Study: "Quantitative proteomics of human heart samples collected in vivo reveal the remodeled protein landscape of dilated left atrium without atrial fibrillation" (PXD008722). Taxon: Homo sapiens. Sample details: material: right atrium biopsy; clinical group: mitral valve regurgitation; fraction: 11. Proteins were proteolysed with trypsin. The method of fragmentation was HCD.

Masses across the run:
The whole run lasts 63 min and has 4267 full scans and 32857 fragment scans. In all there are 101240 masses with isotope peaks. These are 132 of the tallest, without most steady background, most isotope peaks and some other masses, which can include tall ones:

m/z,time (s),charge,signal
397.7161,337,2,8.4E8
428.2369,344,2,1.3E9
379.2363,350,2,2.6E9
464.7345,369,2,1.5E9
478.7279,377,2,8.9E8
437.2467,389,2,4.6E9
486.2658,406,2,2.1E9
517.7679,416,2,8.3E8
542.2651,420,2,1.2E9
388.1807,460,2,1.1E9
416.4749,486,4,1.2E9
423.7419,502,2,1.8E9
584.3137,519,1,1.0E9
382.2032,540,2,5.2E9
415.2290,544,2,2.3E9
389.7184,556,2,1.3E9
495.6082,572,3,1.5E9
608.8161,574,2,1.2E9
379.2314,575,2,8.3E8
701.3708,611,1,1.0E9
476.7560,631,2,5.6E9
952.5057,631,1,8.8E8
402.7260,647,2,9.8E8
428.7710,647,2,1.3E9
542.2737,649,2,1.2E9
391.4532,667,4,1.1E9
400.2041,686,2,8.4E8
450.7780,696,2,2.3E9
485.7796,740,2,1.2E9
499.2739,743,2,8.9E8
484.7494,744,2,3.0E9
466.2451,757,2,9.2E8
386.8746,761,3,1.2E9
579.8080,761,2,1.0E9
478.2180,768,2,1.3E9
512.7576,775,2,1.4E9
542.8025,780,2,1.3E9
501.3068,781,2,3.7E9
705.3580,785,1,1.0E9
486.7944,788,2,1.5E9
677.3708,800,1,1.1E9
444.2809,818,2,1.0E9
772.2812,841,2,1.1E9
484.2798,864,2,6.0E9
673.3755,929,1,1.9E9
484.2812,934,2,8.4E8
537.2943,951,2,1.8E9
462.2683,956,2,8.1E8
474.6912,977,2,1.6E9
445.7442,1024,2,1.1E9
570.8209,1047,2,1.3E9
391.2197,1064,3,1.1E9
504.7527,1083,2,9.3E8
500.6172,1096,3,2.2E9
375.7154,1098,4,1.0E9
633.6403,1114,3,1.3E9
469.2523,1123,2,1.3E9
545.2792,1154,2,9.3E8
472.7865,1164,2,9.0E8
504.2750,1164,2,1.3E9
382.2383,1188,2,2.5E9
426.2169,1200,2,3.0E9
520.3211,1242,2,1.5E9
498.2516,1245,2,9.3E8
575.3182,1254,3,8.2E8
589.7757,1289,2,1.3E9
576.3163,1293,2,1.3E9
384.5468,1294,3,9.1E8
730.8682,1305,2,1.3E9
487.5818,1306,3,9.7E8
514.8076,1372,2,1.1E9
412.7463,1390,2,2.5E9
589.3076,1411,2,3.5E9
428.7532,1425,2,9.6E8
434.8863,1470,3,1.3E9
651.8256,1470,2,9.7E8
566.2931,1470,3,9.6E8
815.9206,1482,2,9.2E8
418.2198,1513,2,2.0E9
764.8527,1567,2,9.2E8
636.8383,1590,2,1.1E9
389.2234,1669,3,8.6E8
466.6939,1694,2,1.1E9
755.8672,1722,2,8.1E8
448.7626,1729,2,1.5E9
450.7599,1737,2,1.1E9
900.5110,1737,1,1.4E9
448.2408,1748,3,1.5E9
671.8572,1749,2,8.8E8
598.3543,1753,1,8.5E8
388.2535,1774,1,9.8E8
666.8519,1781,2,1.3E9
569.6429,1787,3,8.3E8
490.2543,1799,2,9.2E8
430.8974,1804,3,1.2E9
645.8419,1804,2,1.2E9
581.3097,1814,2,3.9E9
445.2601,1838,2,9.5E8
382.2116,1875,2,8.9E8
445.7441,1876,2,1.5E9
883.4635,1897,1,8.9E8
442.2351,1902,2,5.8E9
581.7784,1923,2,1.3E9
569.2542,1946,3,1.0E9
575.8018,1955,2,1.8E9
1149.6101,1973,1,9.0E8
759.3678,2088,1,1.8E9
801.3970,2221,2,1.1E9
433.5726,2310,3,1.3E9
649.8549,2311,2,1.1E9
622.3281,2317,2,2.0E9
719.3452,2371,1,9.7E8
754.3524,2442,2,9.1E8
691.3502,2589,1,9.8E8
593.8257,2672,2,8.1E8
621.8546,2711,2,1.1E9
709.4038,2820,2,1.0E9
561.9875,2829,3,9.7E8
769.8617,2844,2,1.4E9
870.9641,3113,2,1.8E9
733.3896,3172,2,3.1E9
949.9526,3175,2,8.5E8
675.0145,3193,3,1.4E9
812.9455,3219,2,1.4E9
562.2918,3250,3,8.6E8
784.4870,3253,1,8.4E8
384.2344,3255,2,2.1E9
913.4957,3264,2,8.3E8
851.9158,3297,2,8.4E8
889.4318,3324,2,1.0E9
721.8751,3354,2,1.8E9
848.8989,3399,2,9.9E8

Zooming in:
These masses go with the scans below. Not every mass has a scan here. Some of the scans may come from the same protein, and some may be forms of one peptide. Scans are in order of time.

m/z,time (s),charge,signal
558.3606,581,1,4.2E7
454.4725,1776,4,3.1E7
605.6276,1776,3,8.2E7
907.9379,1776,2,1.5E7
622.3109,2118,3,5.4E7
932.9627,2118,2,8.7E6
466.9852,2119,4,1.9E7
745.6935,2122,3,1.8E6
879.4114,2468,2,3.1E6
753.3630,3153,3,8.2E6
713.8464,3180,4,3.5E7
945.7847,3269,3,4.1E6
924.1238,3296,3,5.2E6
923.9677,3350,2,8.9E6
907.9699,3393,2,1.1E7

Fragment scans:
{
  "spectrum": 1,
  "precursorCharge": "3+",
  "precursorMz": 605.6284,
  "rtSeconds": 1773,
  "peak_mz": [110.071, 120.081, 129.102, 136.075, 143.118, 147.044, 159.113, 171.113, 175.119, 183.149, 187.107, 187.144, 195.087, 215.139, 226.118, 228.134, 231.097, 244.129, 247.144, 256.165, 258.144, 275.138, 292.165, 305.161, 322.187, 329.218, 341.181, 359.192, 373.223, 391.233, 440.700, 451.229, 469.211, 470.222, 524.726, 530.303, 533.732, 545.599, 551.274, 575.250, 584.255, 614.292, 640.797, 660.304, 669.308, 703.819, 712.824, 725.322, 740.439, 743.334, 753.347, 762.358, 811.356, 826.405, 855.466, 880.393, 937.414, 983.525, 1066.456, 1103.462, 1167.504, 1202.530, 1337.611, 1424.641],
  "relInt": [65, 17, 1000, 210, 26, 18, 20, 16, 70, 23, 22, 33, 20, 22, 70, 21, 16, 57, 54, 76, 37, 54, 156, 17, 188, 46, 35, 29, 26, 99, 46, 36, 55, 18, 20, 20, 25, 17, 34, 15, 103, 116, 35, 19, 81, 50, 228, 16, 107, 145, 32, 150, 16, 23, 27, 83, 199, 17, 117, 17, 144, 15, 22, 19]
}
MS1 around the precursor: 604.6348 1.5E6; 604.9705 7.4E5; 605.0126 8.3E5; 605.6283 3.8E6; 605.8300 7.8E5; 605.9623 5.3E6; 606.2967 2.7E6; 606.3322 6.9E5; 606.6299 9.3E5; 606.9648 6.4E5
Fragment annotation:
| m/z | ion |
|---|---|
| 175.12 | y(1) |
| 322.19 | y(2) |
| 451.23 | y(3) |
| 226.12 | y(3)^2 |
| 614.29 | y(4) |
| 743.33 | y(5) |
| 880.39 | y(6) |
| 440.70 | y(6)^2 |
| 937.41 | y(7) |
| 469.21 | y(7)^2 |
| 1066.46 | y(8) |
| 533.73 | y(8)^2 |
| 1167.50 | y(9) |
| 584.26 | y(9)^2 |
| 640.80 | y(10)^2 |
| 1337.61 | y(11) |
| 669.31 | y(11)^2 |
| 1424.64 | y(12) |
| 712.82 | y(12)^2 |
| 762.36 | y(13)^2 |
| 826.41 | y(14)^2 |
| 551.27 | y(14)^3 |
| 292.17 | b(2) |
| 391.23 | b(3) |
| 305.16 | y(2)-NH3 |
| 725.32 | y(5)-H2O |
| 524.73 | y(8)-H2O^2 |
| 575.25 | y(9)-H2O^2 |
| 660.30 | y(11)-H2O^2 |
| 703.82 | y(12)-H2O^2 |
| 753.35 | y(13)-H2O^2 |
| 275.14 | b(2)-NH3 |
| 373.22 | b(3)-H2O |
| 143.12 | int. GL-CO |
| 159.11 | int. VS-CO |
| 171.11 | int. GL |
| 187.11 | int. VS |
| 187.14 | int. LT-CO |
| 195.09 | int. GH |
| 215.14 | int. LT |
| 231.10 | int. TE |
| 244.13 | int. VSG |
| 258.14 | int. SGL |
| 359.19 | int. SGLT |
| 110.07 | imm H |
| 120.08 | imm F |
| 136.08 | imm Y |
Plausible peptides:
- YKVSGLTEGHEYEFR (prob. 0.99)
Protein: Titin (TTN, Q8WZ42)

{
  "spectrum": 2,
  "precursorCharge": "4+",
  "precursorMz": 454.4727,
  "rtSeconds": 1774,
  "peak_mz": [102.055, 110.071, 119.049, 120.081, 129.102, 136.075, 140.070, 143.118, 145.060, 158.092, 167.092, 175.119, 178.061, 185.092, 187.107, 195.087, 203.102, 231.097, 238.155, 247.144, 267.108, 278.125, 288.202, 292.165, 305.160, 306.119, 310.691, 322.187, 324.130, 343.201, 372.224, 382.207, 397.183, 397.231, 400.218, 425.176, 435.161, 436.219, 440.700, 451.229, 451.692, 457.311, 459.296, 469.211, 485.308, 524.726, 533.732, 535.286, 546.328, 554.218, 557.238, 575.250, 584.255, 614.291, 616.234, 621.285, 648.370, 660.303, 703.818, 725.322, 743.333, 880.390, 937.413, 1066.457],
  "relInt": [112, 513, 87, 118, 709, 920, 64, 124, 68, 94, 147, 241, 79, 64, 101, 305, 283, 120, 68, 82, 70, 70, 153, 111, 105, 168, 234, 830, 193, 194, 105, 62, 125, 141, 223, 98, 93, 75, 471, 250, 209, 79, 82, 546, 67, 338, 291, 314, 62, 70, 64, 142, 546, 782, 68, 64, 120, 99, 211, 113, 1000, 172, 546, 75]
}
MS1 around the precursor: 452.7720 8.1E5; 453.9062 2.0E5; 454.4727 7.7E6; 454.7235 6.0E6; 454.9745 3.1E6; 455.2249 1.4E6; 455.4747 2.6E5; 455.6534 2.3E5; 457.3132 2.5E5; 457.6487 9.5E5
Same neutral mass as scan 1, in a different charge state and at about the same time. Recurring here: scan 1's y(5), y(6), y(6)^2, y(7), y(7)^2, y(8), y(8)^2 and y(9)^2.
Fragment annotation:
| m/z | ion |
|---|---|
| 175.12 | y(1) |
| 322.19 | y(2) |
| 451.23 | y(3) |
| 614.29 | y(4) |
| 743.33 | y(5) |
| 880.39 | y(6) |
| 440.70 | y(6)^2 |
| 937.41 | y(7) |
| 469.21 | y(7)^2 |
| 1066.46 | y(8) |
| 533.73 | y(8)^2 |
| 584.26 | y(9)^2 |
| 292.17 | b(2) |
| 535.29 | b(5) |
| 648.37 | b(6) |
| 158.09 | y(1)-NH3 |
| 305.16 | y(2)-NH3 |
| 725.32 | y(5)-H2O |
| 524.73 | y(8)-H2O^2 |
| 575.25 | y(9)-H2O^2 |
| 660.30 | y(11)-H2O^2 |
| 703.82 | y(12)-H2O^2 |
| 145.06 | int. SG |
| 167.09 | int. GH-CO |
| 187.11 | int. VS |
| 195.09 | int. GH |
| 203.10 | int. TE-CO |
| 231.10 | int. TE |
| 267.11 | int. HE |
| 306.12 | int. EGH-H2O |
| 324.13 | int. EGH |
| 372.22 | int. KVSG |
| 425.18 | int. TEGH |
| 102.06 | imm E |
| 110.07 | imm H |
| 120.08 | imm F |
| 136.08 | imm Y |
Plausible peptides:
- YKVSGLTEGHEYEFR (prob. 0.98)
Protein: Titin (TTN, Q8WZ42)

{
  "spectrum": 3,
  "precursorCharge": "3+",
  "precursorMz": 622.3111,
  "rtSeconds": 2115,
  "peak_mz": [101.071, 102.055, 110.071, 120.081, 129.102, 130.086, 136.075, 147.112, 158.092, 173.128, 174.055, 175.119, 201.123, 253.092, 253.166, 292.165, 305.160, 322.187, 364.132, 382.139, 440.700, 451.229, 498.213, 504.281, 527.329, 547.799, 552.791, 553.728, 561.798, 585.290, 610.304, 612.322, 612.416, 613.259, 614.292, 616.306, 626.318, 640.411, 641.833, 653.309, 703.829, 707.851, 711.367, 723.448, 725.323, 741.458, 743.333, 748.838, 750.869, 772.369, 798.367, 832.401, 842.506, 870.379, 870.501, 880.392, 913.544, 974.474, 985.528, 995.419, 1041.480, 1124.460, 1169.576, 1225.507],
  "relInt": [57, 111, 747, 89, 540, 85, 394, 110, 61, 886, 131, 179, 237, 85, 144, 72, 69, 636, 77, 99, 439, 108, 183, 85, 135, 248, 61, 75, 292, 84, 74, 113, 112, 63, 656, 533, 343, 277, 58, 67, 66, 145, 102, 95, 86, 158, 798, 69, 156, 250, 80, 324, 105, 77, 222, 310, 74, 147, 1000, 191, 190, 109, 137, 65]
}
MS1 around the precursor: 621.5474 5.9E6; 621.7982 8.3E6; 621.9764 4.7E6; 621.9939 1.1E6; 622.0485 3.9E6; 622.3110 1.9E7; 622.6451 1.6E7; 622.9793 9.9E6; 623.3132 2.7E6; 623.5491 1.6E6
Fragment annotation:
| m/z | ion |
|---|---|
| 175.12 | y(1) |
| 322.19 | y(2) |
| 451.23 | y(3) |
| 614.29 | y(4) |
| 743.33 | y(5) |
| 880.39 | y(6) |
| 440.70 | y(6)^2 |
| 995.42 | y(7) |
| 498.21 | y(7)^2 |
| 1124.46 | y(8) |
| 1225.51 | y(9) |
| 613.26 | y(9)^2 |
| 748.84 | y(12)^2 |
| 798.37 | y(13)^2 |
| 527.33 | b(5) |
| 640.41 | b(6) |
| 741.46 | b(7) |
| 870.50 | b(8) |
| 985.53 | b(9) |
| 561.80 | b(10)^2 |
| 626.32 | b(11)^2 |
| 707.85 | b(12)^2 |
| 772.37 | b(13)^2 |
| 158.09 | y(1)-NH3 |
| 305.16 | y(2)-NH3 |
| 725.32 | y(5)-H2O |
| 553.73 | y(8)-H2O^2 |
| 253.17 | b(2)-NH3 |
| 723.45 | b(7)-H2O |
| 552.79 | b(10)-H2O^2 |
| 612.42 | a(6) |
| 842.51 | a(8) |
| 616.31 | p-H2O^3 |
| 173.13 | int. VT-CO |
| 201.12 | int. VT |
| 253.09 | int. DH |
| 102.06 | imm E |
| 110.07 | imm H |
| 120.08 | imm F |
| 136.08 | imm Y |
Plausible peptides:
- LRVTGLTEDHEYEFR (prob. 0.99)
Protein: Titin (TTN, Q8WZ42)

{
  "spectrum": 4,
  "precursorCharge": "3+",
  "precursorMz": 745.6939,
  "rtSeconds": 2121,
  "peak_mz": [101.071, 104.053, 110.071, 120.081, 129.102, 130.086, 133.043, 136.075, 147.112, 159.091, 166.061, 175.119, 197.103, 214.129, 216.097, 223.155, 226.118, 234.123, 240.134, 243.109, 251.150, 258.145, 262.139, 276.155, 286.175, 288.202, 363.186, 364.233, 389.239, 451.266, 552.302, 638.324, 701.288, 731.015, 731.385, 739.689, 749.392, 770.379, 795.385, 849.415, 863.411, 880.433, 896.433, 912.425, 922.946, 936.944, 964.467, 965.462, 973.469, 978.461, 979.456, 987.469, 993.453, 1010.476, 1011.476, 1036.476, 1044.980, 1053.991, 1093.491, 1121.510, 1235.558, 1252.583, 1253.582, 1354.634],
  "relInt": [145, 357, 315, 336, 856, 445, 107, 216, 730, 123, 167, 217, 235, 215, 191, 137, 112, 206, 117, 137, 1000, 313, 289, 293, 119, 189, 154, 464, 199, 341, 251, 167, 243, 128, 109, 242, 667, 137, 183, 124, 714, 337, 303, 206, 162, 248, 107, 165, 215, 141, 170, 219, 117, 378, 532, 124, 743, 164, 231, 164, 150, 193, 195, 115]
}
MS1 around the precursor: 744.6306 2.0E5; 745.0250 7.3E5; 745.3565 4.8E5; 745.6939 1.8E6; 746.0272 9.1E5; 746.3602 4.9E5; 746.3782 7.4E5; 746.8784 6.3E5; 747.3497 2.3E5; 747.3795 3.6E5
Fragment annotation:
| m/z | ion |
|---|---|
| 147.11 | y(1) |
| 262.14 | y(2) |
| 363.19 | y(3) |
| 912.43 | y(15)^2 |
| 1011.48 | y(17)^2 |
| 214.13 | b(2) |
| 638.32 | b(6) |
| 770.38 | b(13)^2 |
| 863.41 | b(15)^2 |
| 936.94 | b(16)^2 |
| 987.47 | b(17)^2 |
| 1044.98 | b(18)^2 |
| 129.10 | y(1)-H2O |
| 130.09 | y(1)-NH3 |
| 197.10 | b(2)-NH3 |
| 978.46 | b(17)-H2O^2 |
| 1036.48 | b(18)-NH3^2 |
| 739.69 | p-H2O^3 |
| 120.08 | imm F |
| 159.09 | imm W |
Plausible peptides:
- GRPTPEITWSREEGEFTDK (prob. 0.90)
Protein: Titin (TTN, Q8WZ42)

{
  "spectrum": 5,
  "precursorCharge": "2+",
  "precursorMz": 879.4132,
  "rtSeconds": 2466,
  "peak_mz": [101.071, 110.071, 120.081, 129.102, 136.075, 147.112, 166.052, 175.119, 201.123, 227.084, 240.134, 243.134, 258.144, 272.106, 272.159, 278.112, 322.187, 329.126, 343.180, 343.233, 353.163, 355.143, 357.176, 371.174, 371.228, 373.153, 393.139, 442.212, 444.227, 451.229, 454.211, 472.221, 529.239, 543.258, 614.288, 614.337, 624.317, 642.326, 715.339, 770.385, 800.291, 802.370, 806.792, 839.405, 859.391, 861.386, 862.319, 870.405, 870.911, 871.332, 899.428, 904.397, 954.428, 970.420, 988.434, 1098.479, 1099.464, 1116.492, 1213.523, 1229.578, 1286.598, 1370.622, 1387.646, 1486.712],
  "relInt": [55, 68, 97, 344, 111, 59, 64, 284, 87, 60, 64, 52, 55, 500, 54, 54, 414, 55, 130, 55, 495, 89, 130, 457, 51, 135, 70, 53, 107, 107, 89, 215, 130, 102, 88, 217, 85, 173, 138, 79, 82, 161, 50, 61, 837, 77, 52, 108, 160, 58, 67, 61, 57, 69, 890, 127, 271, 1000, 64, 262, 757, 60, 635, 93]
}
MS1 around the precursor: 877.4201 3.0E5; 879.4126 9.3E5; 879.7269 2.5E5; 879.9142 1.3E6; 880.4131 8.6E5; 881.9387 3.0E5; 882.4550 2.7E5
Fragment annotation:
| m/z | ion |
|---|---|
| 175.12 | y(1) |
| 322.19 | y(2) |
| 451.23 | y(3) |
| 614.29 | y(4) |
| 715.34 | y(5) |
| 802.37 | y(6) |
| 859.39 | y(7) |
| 988.43 | y(8) |
| 1116.49 | y(9) |
| 1229.58 | y(10) |
| 1286.60 | y(11) |
| 1387.65 | y(12) |
| 1486.71 | y(13) |
| 272.11 | b(2) |
| 371.17 | b(3) |
| 472.22 | b(4) |
| 529.24 | b(5) |
| 642.33 | b(6) |
| 770.39 | b(7) |
| 899.43 | b(8) |
| 970.42 | y(8)-H2O |
| 1098.48 | y(9)-H2O |
| 1099.46 | y(9)-NH3 |
| 1370.62 | y(12)-NH3 |
| 353.16 | b(3)-H2O |
| 454.21 | b(4)-H2O |
| 624.32 | b(6)-H2O |
| 343.18 | a(3) |
| 444.23 | a(4) |
| 870.41 | p-H2O^2 |
| 201.12 | int. VT |
| 240.13 | int. VTG-H2O |
| 258.14 | int. VTG |
| 272.16 | int. TGL |
| 371.23 | int. VTGL |
| 101.07 | imm Q |
| 120.08 | imm F |
| 136.08 | imm Y |
| 870.91 | p-H2O^2+i |
Plausible peptides:
- C[+39.9949]KVTGLQEGSTYEFR (prob. 0.75)
Protein: Titin (TTN, Q8WZ42), if the peptide is right

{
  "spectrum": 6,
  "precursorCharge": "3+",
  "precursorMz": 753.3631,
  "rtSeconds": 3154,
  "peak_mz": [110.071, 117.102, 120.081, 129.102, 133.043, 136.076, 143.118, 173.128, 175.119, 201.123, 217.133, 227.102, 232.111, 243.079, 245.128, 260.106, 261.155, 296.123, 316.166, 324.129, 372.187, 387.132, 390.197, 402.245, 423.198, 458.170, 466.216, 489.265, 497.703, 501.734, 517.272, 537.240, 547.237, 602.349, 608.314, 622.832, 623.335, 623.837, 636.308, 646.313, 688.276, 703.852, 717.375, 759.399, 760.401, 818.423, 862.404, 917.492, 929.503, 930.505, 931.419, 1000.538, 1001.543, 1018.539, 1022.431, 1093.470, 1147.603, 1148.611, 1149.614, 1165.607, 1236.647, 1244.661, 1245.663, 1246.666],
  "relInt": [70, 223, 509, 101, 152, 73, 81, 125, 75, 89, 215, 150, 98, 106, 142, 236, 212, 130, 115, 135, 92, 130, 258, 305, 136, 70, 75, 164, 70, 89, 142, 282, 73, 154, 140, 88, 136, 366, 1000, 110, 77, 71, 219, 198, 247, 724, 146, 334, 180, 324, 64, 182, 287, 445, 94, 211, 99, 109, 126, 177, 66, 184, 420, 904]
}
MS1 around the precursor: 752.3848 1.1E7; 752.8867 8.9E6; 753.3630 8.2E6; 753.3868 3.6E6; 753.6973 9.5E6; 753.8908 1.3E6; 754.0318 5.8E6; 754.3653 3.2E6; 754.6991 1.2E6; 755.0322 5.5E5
Fragment annotation:
| m/z | ion |
|---|---|
| 261.16 | y(3) |
| 390.20 | y(4) |
| 489.27 | y(5) |
| 602.35 | y(6) |
| 717.38 | y(7) |
| 818.42 | y(8) |
| 917.49 | y(9) |
| 1018.54 | y(10) |
| 1165.61 | y(11) |
| 1236.65 | y(12) |
| 324.13 | b(3) |
| 423.20 | b(4) |
| 537.24 | b(5) |
| 636.31 | b(6) |
| 862.40 | b(8) |
| 1022.43 | b(9) |
| 1093.47 | b(10) |
| 547.24 | b(10)^2 |
| 129.10 | y(1)-H2O |
| 372.19 | y(4)-H2O |
| 1147.60 | y(11)-H2O |
| 608.31 | a(6) |
| 173.13 | int. TV-CO |
| 201.12 | int. TV |
| 227.10 | int. PE |
| 387.13 | int. PEC[+57.0215] |
| 458.17 | int. PEC[+57.0215]A |
| 110.07 | imm H |
| 120.08 | imm F |
| 133.04 | imm C(cam) |
| 1148.61 | y(11)-H2O+i |
| 1149.61 | y(11)-H2O+2i |
Plausible peptides:
- AN[+0.9840]HVNVPEC[+57.0215]AFTVTDLVEGGK (prob. 0.95)
Protein: Titin (TTN, Q8WZ42)

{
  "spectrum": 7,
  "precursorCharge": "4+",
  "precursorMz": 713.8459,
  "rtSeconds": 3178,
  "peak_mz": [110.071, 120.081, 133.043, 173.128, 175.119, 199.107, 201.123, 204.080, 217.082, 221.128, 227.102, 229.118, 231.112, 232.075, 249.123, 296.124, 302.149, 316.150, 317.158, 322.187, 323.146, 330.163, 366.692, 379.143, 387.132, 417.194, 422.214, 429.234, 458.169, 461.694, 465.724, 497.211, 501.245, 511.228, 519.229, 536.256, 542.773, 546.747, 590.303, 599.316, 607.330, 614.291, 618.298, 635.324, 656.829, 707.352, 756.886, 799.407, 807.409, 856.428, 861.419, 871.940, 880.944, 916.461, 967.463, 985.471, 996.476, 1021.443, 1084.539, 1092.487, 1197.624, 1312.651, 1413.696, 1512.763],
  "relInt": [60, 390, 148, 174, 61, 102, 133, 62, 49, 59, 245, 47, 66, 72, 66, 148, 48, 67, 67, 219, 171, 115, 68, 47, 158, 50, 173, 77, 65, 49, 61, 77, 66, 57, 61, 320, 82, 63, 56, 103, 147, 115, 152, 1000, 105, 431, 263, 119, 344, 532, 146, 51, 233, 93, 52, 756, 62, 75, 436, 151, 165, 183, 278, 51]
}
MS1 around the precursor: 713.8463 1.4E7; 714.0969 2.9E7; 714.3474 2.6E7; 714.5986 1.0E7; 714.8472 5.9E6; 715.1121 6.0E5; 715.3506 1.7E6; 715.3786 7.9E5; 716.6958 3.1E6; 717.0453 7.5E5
Fragment annotation:
| m/z | ion |
|---|---|
| 175.12 | y(1) |
| 322.19 | y(2) |
| 614.29 | y(4) |
| 799.41 | y(6) |
| 856.43 | y(7) |
| 985.47 | y(8) |
| 1084.54 | y(9) |
| 542.77 | y(9)^2 |
| 1197.62 | y(10) |
| 599.32 | y(10)^2 |
| 1312.65 | y(11) |
| 656.83 | y(11)^2 |
| 1413.70 | y(12) |
| 707.35 | y(12)^2 |
| 1512.76 | y(13) |
| 756.89 | y(13)^2 |
| 807.41 | y(14)^2 |
| 880.94 | y(15)^2 |
| 916.46 | y(16)^2 |
| 996.48 | y(17)^2 |
| 323.15 | b(3) |
| 422.21 | b(4) |
| 536.26 | b(5) |
| 635.32 | b(6) |
| 366.69 | b(7)^2 |
| 861.42 | b(8) |
| 1021.44 | b(9) |
| 511.23 | b(9)^2 |
| 1092.49 | b(10) |
| 546.75 | b(10)^2 |
| 967.46 | y(8)-H2O |
| 871.94 | y(15)-H2O^2 |
| 519.23 | b(5)-NH3 |
| 618.30 | b(6)-NH3 |
| 607.33 | a(6) |
| 173.13 | int. TV-CO |
| 199.11 | int. PE-CO |
| 201.12 | int. TV |
| 204.08 | int. C[+57.0215]A-CO |
| 217.08 | int. TD |
| 221.13 | int. FT-CO |
| 227.10 | int. PE |
| 229.12 | int. DL |
| 231.11 | int. FT-H2O |
| 232.08 | int. C[+57.0215]A |
| 249.12 | int. FT |
| 316.15 | int. VTD |
| 330.16 | int. TDL |
| 379.14 | int. C[+57.0215]AF |
| 387.13 | int. PEC[+57.0215] |
| 417.19 | int. TVTD |
| 429.23 | int. VTDL |
| 458.17 | int. PEC[+57.0215]A |
| 110.07 | imm H |
| 120.08 | imm F |
| 133.04 | imm C(cam) |
Plausible peptides:
- ANHVNVPEC[+57.0215]AFTVTDLVEGGKYEFR (prob. 0.99)
Protein: Titin (TTN, Q8WZ42)

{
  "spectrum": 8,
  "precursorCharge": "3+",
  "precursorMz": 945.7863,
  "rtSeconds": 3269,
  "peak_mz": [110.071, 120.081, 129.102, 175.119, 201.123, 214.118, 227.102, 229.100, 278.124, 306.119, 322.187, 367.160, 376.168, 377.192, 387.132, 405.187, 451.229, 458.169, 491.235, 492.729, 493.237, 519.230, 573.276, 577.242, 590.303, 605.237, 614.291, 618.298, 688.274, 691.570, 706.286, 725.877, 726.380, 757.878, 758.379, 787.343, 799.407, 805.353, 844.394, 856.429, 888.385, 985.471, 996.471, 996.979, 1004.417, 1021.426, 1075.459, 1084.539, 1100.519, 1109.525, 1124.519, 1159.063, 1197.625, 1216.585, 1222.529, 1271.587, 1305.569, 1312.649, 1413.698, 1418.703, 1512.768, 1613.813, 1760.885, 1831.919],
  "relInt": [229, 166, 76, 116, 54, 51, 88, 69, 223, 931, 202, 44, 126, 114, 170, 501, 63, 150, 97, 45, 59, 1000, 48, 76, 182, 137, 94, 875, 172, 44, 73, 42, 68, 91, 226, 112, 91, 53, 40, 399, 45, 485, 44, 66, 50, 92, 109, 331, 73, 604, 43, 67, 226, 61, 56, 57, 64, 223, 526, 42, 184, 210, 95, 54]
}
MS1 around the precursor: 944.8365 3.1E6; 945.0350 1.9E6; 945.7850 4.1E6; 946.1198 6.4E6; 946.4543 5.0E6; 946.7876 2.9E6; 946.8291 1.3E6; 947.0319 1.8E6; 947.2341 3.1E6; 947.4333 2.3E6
Relative to scan 7, the neutral mass is about 17.02 Da lighter. The peaks in common include scan 7's y(7), y(8), y(9), y(10), y(11), y(12), y(13) and y(17)^2. Shifted by that mass: that scan's b(3) to 306.12, b(4) to 405.19, b(5) to 519.23, b(6) to 618.30, b(8) to 844.39.
Fragment annotation:
| m/z | ion |
|---|---|
| 175.12 | y(1) |
| 322.19 | y(2) |
| 451.23 | y(3) |
| 614.29 | y(4) |
| 799.41 | y(6) |
| 856.43 | y(7) |
| 985.47 | y(8) |
| 493.24 | y(8)^2 |
| 1084.54 | y(9) |
| 1197.63 | y(10) |
| 1312.65 | y(11) |
| 1413.70 | y(12) |
| 1512.77 | y(13) |
| 1613.81 | y(14) |
| 1760.89 | y(15) |
| 1831.92 | y(16) |
| 996.47 | y(17)^2 |
| 1109.53 | y(19)^2 |
| 1159.06 | y(20)^2 |
| 306.12 | b(3) |
| 405.19 | b(4) |
| 519.23 | b(5) |
| 618.30 | b(6) |
| 844.39 | b(8) |
| 1004.42 | b(9) |
| 1075.46 | b(10) |
| 1222.53 | b(11) |
| 1100.52 | y(19)-H2O^2 |
| 1305.57 | b(12)-H2O |
| 278.12 | a(3) |
| 377.19 | a(4) |
| 491.24 | a(5) |
| 590.30 | a(6) |
| 201.12 | int. TV |
| 214.12 | int. VN |
| 227.10 | int. PE |
| 387.13 | int. PEC[+57.0215] |
| 458.17 | int. PEC[+57.0215]A |
| 605.24 | int. PEC[+57.0215]AF |
| 706.29 | int. PEC[+57.0215]AFT |
| 110.07 | imm H |
| 120.08 | imm F |
| 996.98 | y(17)^2+i |
Plausible peptides:
- AN[-17.0265]HVNVPEC[+57.0215]AFTVTDLVEGGKYEFR (prob. 0.70)
Protein: Titin (TTN, Q8WZ42), if the peptide is right

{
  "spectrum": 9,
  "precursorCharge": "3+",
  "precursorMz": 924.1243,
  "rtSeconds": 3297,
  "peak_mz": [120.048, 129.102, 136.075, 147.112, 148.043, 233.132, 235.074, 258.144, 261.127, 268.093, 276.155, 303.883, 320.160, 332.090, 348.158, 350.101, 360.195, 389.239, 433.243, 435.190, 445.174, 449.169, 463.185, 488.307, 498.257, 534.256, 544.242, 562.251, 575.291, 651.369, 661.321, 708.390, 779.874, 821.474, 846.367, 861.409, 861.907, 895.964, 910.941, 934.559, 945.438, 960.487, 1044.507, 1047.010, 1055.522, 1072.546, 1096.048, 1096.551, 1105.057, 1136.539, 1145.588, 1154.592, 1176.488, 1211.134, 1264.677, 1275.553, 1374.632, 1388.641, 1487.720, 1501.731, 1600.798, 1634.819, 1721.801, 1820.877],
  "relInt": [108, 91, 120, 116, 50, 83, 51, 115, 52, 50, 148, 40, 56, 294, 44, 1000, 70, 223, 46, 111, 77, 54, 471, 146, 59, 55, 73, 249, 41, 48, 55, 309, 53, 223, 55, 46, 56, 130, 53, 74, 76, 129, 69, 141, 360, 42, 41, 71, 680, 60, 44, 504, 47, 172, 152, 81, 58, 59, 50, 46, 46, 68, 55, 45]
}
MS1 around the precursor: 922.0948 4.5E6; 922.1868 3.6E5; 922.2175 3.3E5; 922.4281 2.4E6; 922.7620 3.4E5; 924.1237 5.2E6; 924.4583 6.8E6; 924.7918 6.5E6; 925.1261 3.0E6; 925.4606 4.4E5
Fragment annotation:
| m/z | ion |
|---|---|
| 147.11 | y(1) |
| 276.16 | y(2) |
| 389.24 | y(3) |
| 488.31 | y(4) |
| 651.37 | y(5) |
| 708.39 | y(6) |
| 821.47 | y(7) |
| 934.56 | y(8) |
| 1264.68 | y(12) |
| 1634.82 | y(16) |
| 895.96 | y(17)^2 |
| 960.49 | y(18)^2 |
| 1055.52 | y(19)^2 |
| 1105.06 | y(20)^2 |
| 1154.59 | y(21)^2 |
| 1211.13 | y(22)^2 |
| 350.10 | b(3) |
| 463.19 | b(4) |
| 562.25 | b(5) |
| 661.32 | b(6) |
| 1136.54 | b(9) |
| 129.10 | y(1)-H2O |
| 258.14 | y(2)-H2O |
| 1047.01 | y(19)-NH3^2 |
| 1096.05 | y(20)-H2O^2 |
| 1096.55 | y(20)-NH3^2 |
| 1145.59 | y(21)-H2O^2 |
| 332.09 | b(3)-H2O |
| 445.17 | b(4)-H2O |
| 498.26 | b(5)-CH4SO |
| 544.24 | b(5)-H2O |
| 1072.55 | b(9)-CH4SO |
| 1374.63 | b(12)-NH3 |
| 435.19 | a(4) |
| 534.26 | a(5) |
| 233.13 | int. M[+15.9949]I-CO |
| 235.07 | int. SM[+15.9949] |
| 261.13 | int. M[+15.9949]I |
| 320.16 | int. GYV |
| 348.16 | int. SM[+15.9949]I |
| 360.20 | int. M[+15.9949]IV |
| 433.24 | int. LGYV |
| 575.29 | int. VW[+3.9949]ER |
| 136.08 | imm Y |
Plausible peptides:
- DSM[+15.9949]IVVW[+3.9949]ERPASDGGSEILGYVLEK (prob. 0.90)
Protein: Titin (TTN, Q8WZ42)

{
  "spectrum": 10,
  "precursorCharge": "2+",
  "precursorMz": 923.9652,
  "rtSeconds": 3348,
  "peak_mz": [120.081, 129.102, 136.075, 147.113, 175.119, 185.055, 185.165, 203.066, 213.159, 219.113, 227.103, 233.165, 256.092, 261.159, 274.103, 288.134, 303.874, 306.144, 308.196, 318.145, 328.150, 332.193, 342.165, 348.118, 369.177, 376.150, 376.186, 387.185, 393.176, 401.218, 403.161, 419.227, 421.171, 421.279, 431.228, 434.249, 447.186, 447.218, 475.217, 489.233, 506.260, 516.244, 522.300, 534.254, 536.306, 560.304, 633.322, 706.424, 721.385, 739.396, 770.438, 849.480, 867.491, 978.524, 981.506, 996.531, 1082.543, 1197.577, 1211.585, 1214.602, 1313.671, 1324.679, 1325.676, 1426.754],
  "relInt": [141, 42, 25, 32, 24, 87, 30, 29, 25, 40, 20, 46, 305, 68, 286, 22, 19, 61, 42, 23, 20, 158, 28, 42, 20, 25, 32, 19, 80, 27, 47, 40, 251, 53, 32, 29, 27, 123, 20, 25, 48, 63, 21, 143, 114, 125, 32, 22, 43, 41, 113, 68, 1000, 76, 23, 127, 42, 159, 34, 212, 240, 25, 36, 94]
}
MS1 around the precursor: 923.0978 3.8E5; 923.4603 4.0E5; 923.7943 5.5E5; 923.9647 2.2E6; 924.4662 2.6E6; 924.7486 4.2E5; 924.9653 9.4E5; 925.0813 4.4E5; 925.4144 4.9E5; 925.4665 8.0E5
Fragment annotation:
| m/z | ion |
|---|---|
| 147.11 | y(1) |
| 332.19 | y(4) |
| 447.22 | y(5) |
| 560.30 | y(6) |
| 770.44 | y(8) |
| 867.49 | y(9) |
| 434.25 | y(9)^2 |
| 996.53 | y(10) |
| 1214.60 | y(11) |
| 1313.67 | y(12) |
| 1426.75 | y(13) |
| 203.07 | b(2) |
| 274.10 | b(3) |
| 421.17 | b(4) |
| 534.25 | b(5) |
| 633.32 | b(6) |
| 129.10 | y(1)-H2O |
| 849.48 | y(9)-H2O |
| 978.52 | y(10)-H2O |
| 1197.58 | y(11)-NH3 |
| 185.06 | b(2)-H2O |
| 256.09 | b(3)-H2O |
| 403.16 | b(4)-H2O |
| 516.24 | b(5)-H2O |
| 393.18 | a(4) |
| 506.26 | a(5) |
| 185.17 | int. LV-CO |
| 213.16 | int. LV |
| 219.11 | int. AF |
| 227.10 | int. EP |
| 233.17 | int. FL-CO |
| 261.16 | int. FL |
| 288.13 | int. SAF-H2O |
| 306.14 | int. SAF |
| 308.20 | int. PPI |
| 318.15 | int. VW[+31.9898] |
| 348.12 | int. W[+31.9898]E |
| 419.23 | int. SAFL |
| 421.28 | int. PPII |
| 431.23 | int. LVW[+31.9898] |
| 447.19 | int. VW[+31.9898]E |
| 536.31 | int. PPIID |
| 120.08 | imm F |
Plausible peptides:
- DSAFLVW[+31.9898]EPPIIDGGAK (prob. 0.90)
Protein: Titin (TTN, Q8WZ42)

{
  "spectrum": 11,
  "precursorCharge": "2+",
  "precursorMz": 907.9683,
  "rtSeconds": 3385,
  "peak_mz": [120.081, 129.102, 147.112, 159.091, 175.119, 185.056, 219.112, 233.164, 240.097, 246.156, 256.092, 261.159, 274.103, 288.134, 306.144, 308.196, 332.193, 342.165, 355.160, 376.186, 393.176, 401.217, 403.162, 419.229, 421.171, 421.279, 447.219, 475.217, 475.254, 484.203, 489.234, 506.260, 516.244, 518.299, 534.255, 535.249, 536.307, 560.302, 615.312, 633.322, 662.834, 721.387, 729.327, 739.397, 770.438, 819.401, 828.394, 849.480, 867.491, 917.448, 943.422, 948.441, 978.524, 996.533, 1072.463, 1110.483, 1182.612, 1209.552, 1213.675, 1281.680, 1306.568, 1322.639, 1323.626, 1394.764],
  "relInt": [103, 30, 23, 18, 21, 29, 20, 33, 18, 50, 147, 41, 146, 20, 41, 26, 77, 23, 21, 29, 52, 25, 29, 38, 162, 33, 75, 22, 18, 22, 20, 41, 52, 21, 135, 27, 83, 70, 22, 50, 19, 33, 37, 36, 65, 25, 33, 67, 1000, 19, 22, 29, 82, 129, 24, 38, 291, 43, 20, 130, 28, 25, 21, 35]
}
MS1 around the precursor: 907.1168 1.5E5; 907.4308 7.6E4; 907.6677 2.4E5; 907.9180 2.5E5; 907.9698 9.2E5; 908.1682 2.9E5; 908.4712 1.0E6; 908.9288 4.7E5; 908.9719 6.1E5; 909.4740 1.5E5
Against scan 10, this peptide measures about 31.99 Da lighter. The peaks in common include that scan's b(6), y(1), y(4), y(5), y(6), y(8), y(9) and y(10). Moved by the same mass: scan 10's y(11) to 1182.61, y(12) to 1281.68, y(13) to 1394.76.
Fragment annotation:
| m/z | ion |
|---|---|
| 147.11 | y(1) |
| 332.19 | y(4) |
| 447.22 | y(5) |
| 560.30 | y(6) |
| 770.44 | y(8) |
| 867.49 | y(9) |
| 996.53 | y(10) |
| 1182.61 | y(11) |
| 1281.68 | y(12) |
| 1394.76 | y(13) |
| 274.10 | b(3) |
| 421.17 | b(4) |
| 534.26 | b(5) |
| 633.32 | b(6) |
| 819.40 | b(7) |
| 948.44 | b(8) |
| 129.10 | y(1)-H2O |
| 849.48 | y(9)-H2O |
| 978.52 | y(10)-H2O |
| 185.06 | b(2)-H2O |
| 256.09 | b(3)-H2O |
| 403.16 | b(4)-H2O |
| 516.24 | b(5)-H2O |
| 615.31 | b(6)-H2O |
| 393.18 | a(4) |
| 506.26 | a(5) |
| 219.11 | int. AF |
| 233.16 | int. FL-CO |
| 261.16 | int. FL |
| 288.13 | int. SAF-H2O |
| 306.14 | int. SAF |
| 308.20 | int. PPI |
| 419.23 | int. SAFL |
| 421.28 | int. PPII |
| 536.31 | int. PPIID |
| 120.08 | imm F |
| 159.09 | imm W |
Plausible peptides:
- DSAFLVWEPPIIDGGAK (prob. 0.99)
Protein: Titin (TTN, Q8WZ42)

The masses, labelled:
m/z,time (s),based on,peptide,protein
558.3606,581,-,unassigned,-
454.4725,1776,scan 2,YKVSGLTEGHEYEFR,TTN
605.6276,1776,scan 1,YKVSGLTEGHEYEFR,TTN
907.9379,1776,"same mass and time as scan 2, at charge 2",YKVSGLTEGHEYEFR,TTN
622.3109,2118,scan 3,LRVTGLTEDHEYEFR,TTN
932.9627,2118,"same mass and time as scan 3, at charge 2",LRVTGLTEDHEYEFR,TTN
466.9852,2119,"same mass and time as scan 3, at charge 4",LRVTGLTEDHEYEFR,TTN
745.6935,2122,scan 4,GRPTPEITWSREEGEFTDK,TTN
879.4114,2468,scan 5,C[+39.9949]KVTGLQEGSTYEFR (uncertain),"TTN, if the peptide is right"
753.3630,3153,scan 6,AN[+0.9840]HVNVPEC[+57.0215]AFTVTDLVEGGK,TTN
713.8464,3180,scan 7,ANHVNVPEC[+57.0215]AFTVTDLVEGGKYEFR,TTN
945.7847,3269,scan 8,AN[-17.0265]HVNVPEC[+57.0215]AFTVTDLVEGGKYEFR (uncertain),"TTN, if the peptide is right"
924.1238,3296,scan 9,DSM[+15.9949]IVVW[+3.9949]ERPASDGGSEILGYVLEK,TTN
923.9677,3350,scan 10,DSAFLVW[+31.9898]EPPIIDGGAK,TTN
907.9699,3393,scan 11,DSAFLVWEPPIIDGGAK,TTN

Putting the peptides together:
- Scans 1, 2, 3, 4, 6, 7, 9, 10 and 11: 7 peptides of Titin (TTN, Q8WZ42). These scans cover residues 21250-21274, 22641-22655, 23678-23702, 24805-24819, 24977-24995 and 25057-25073 of its 34350 residues. Scans 5 and 8 may belong here too.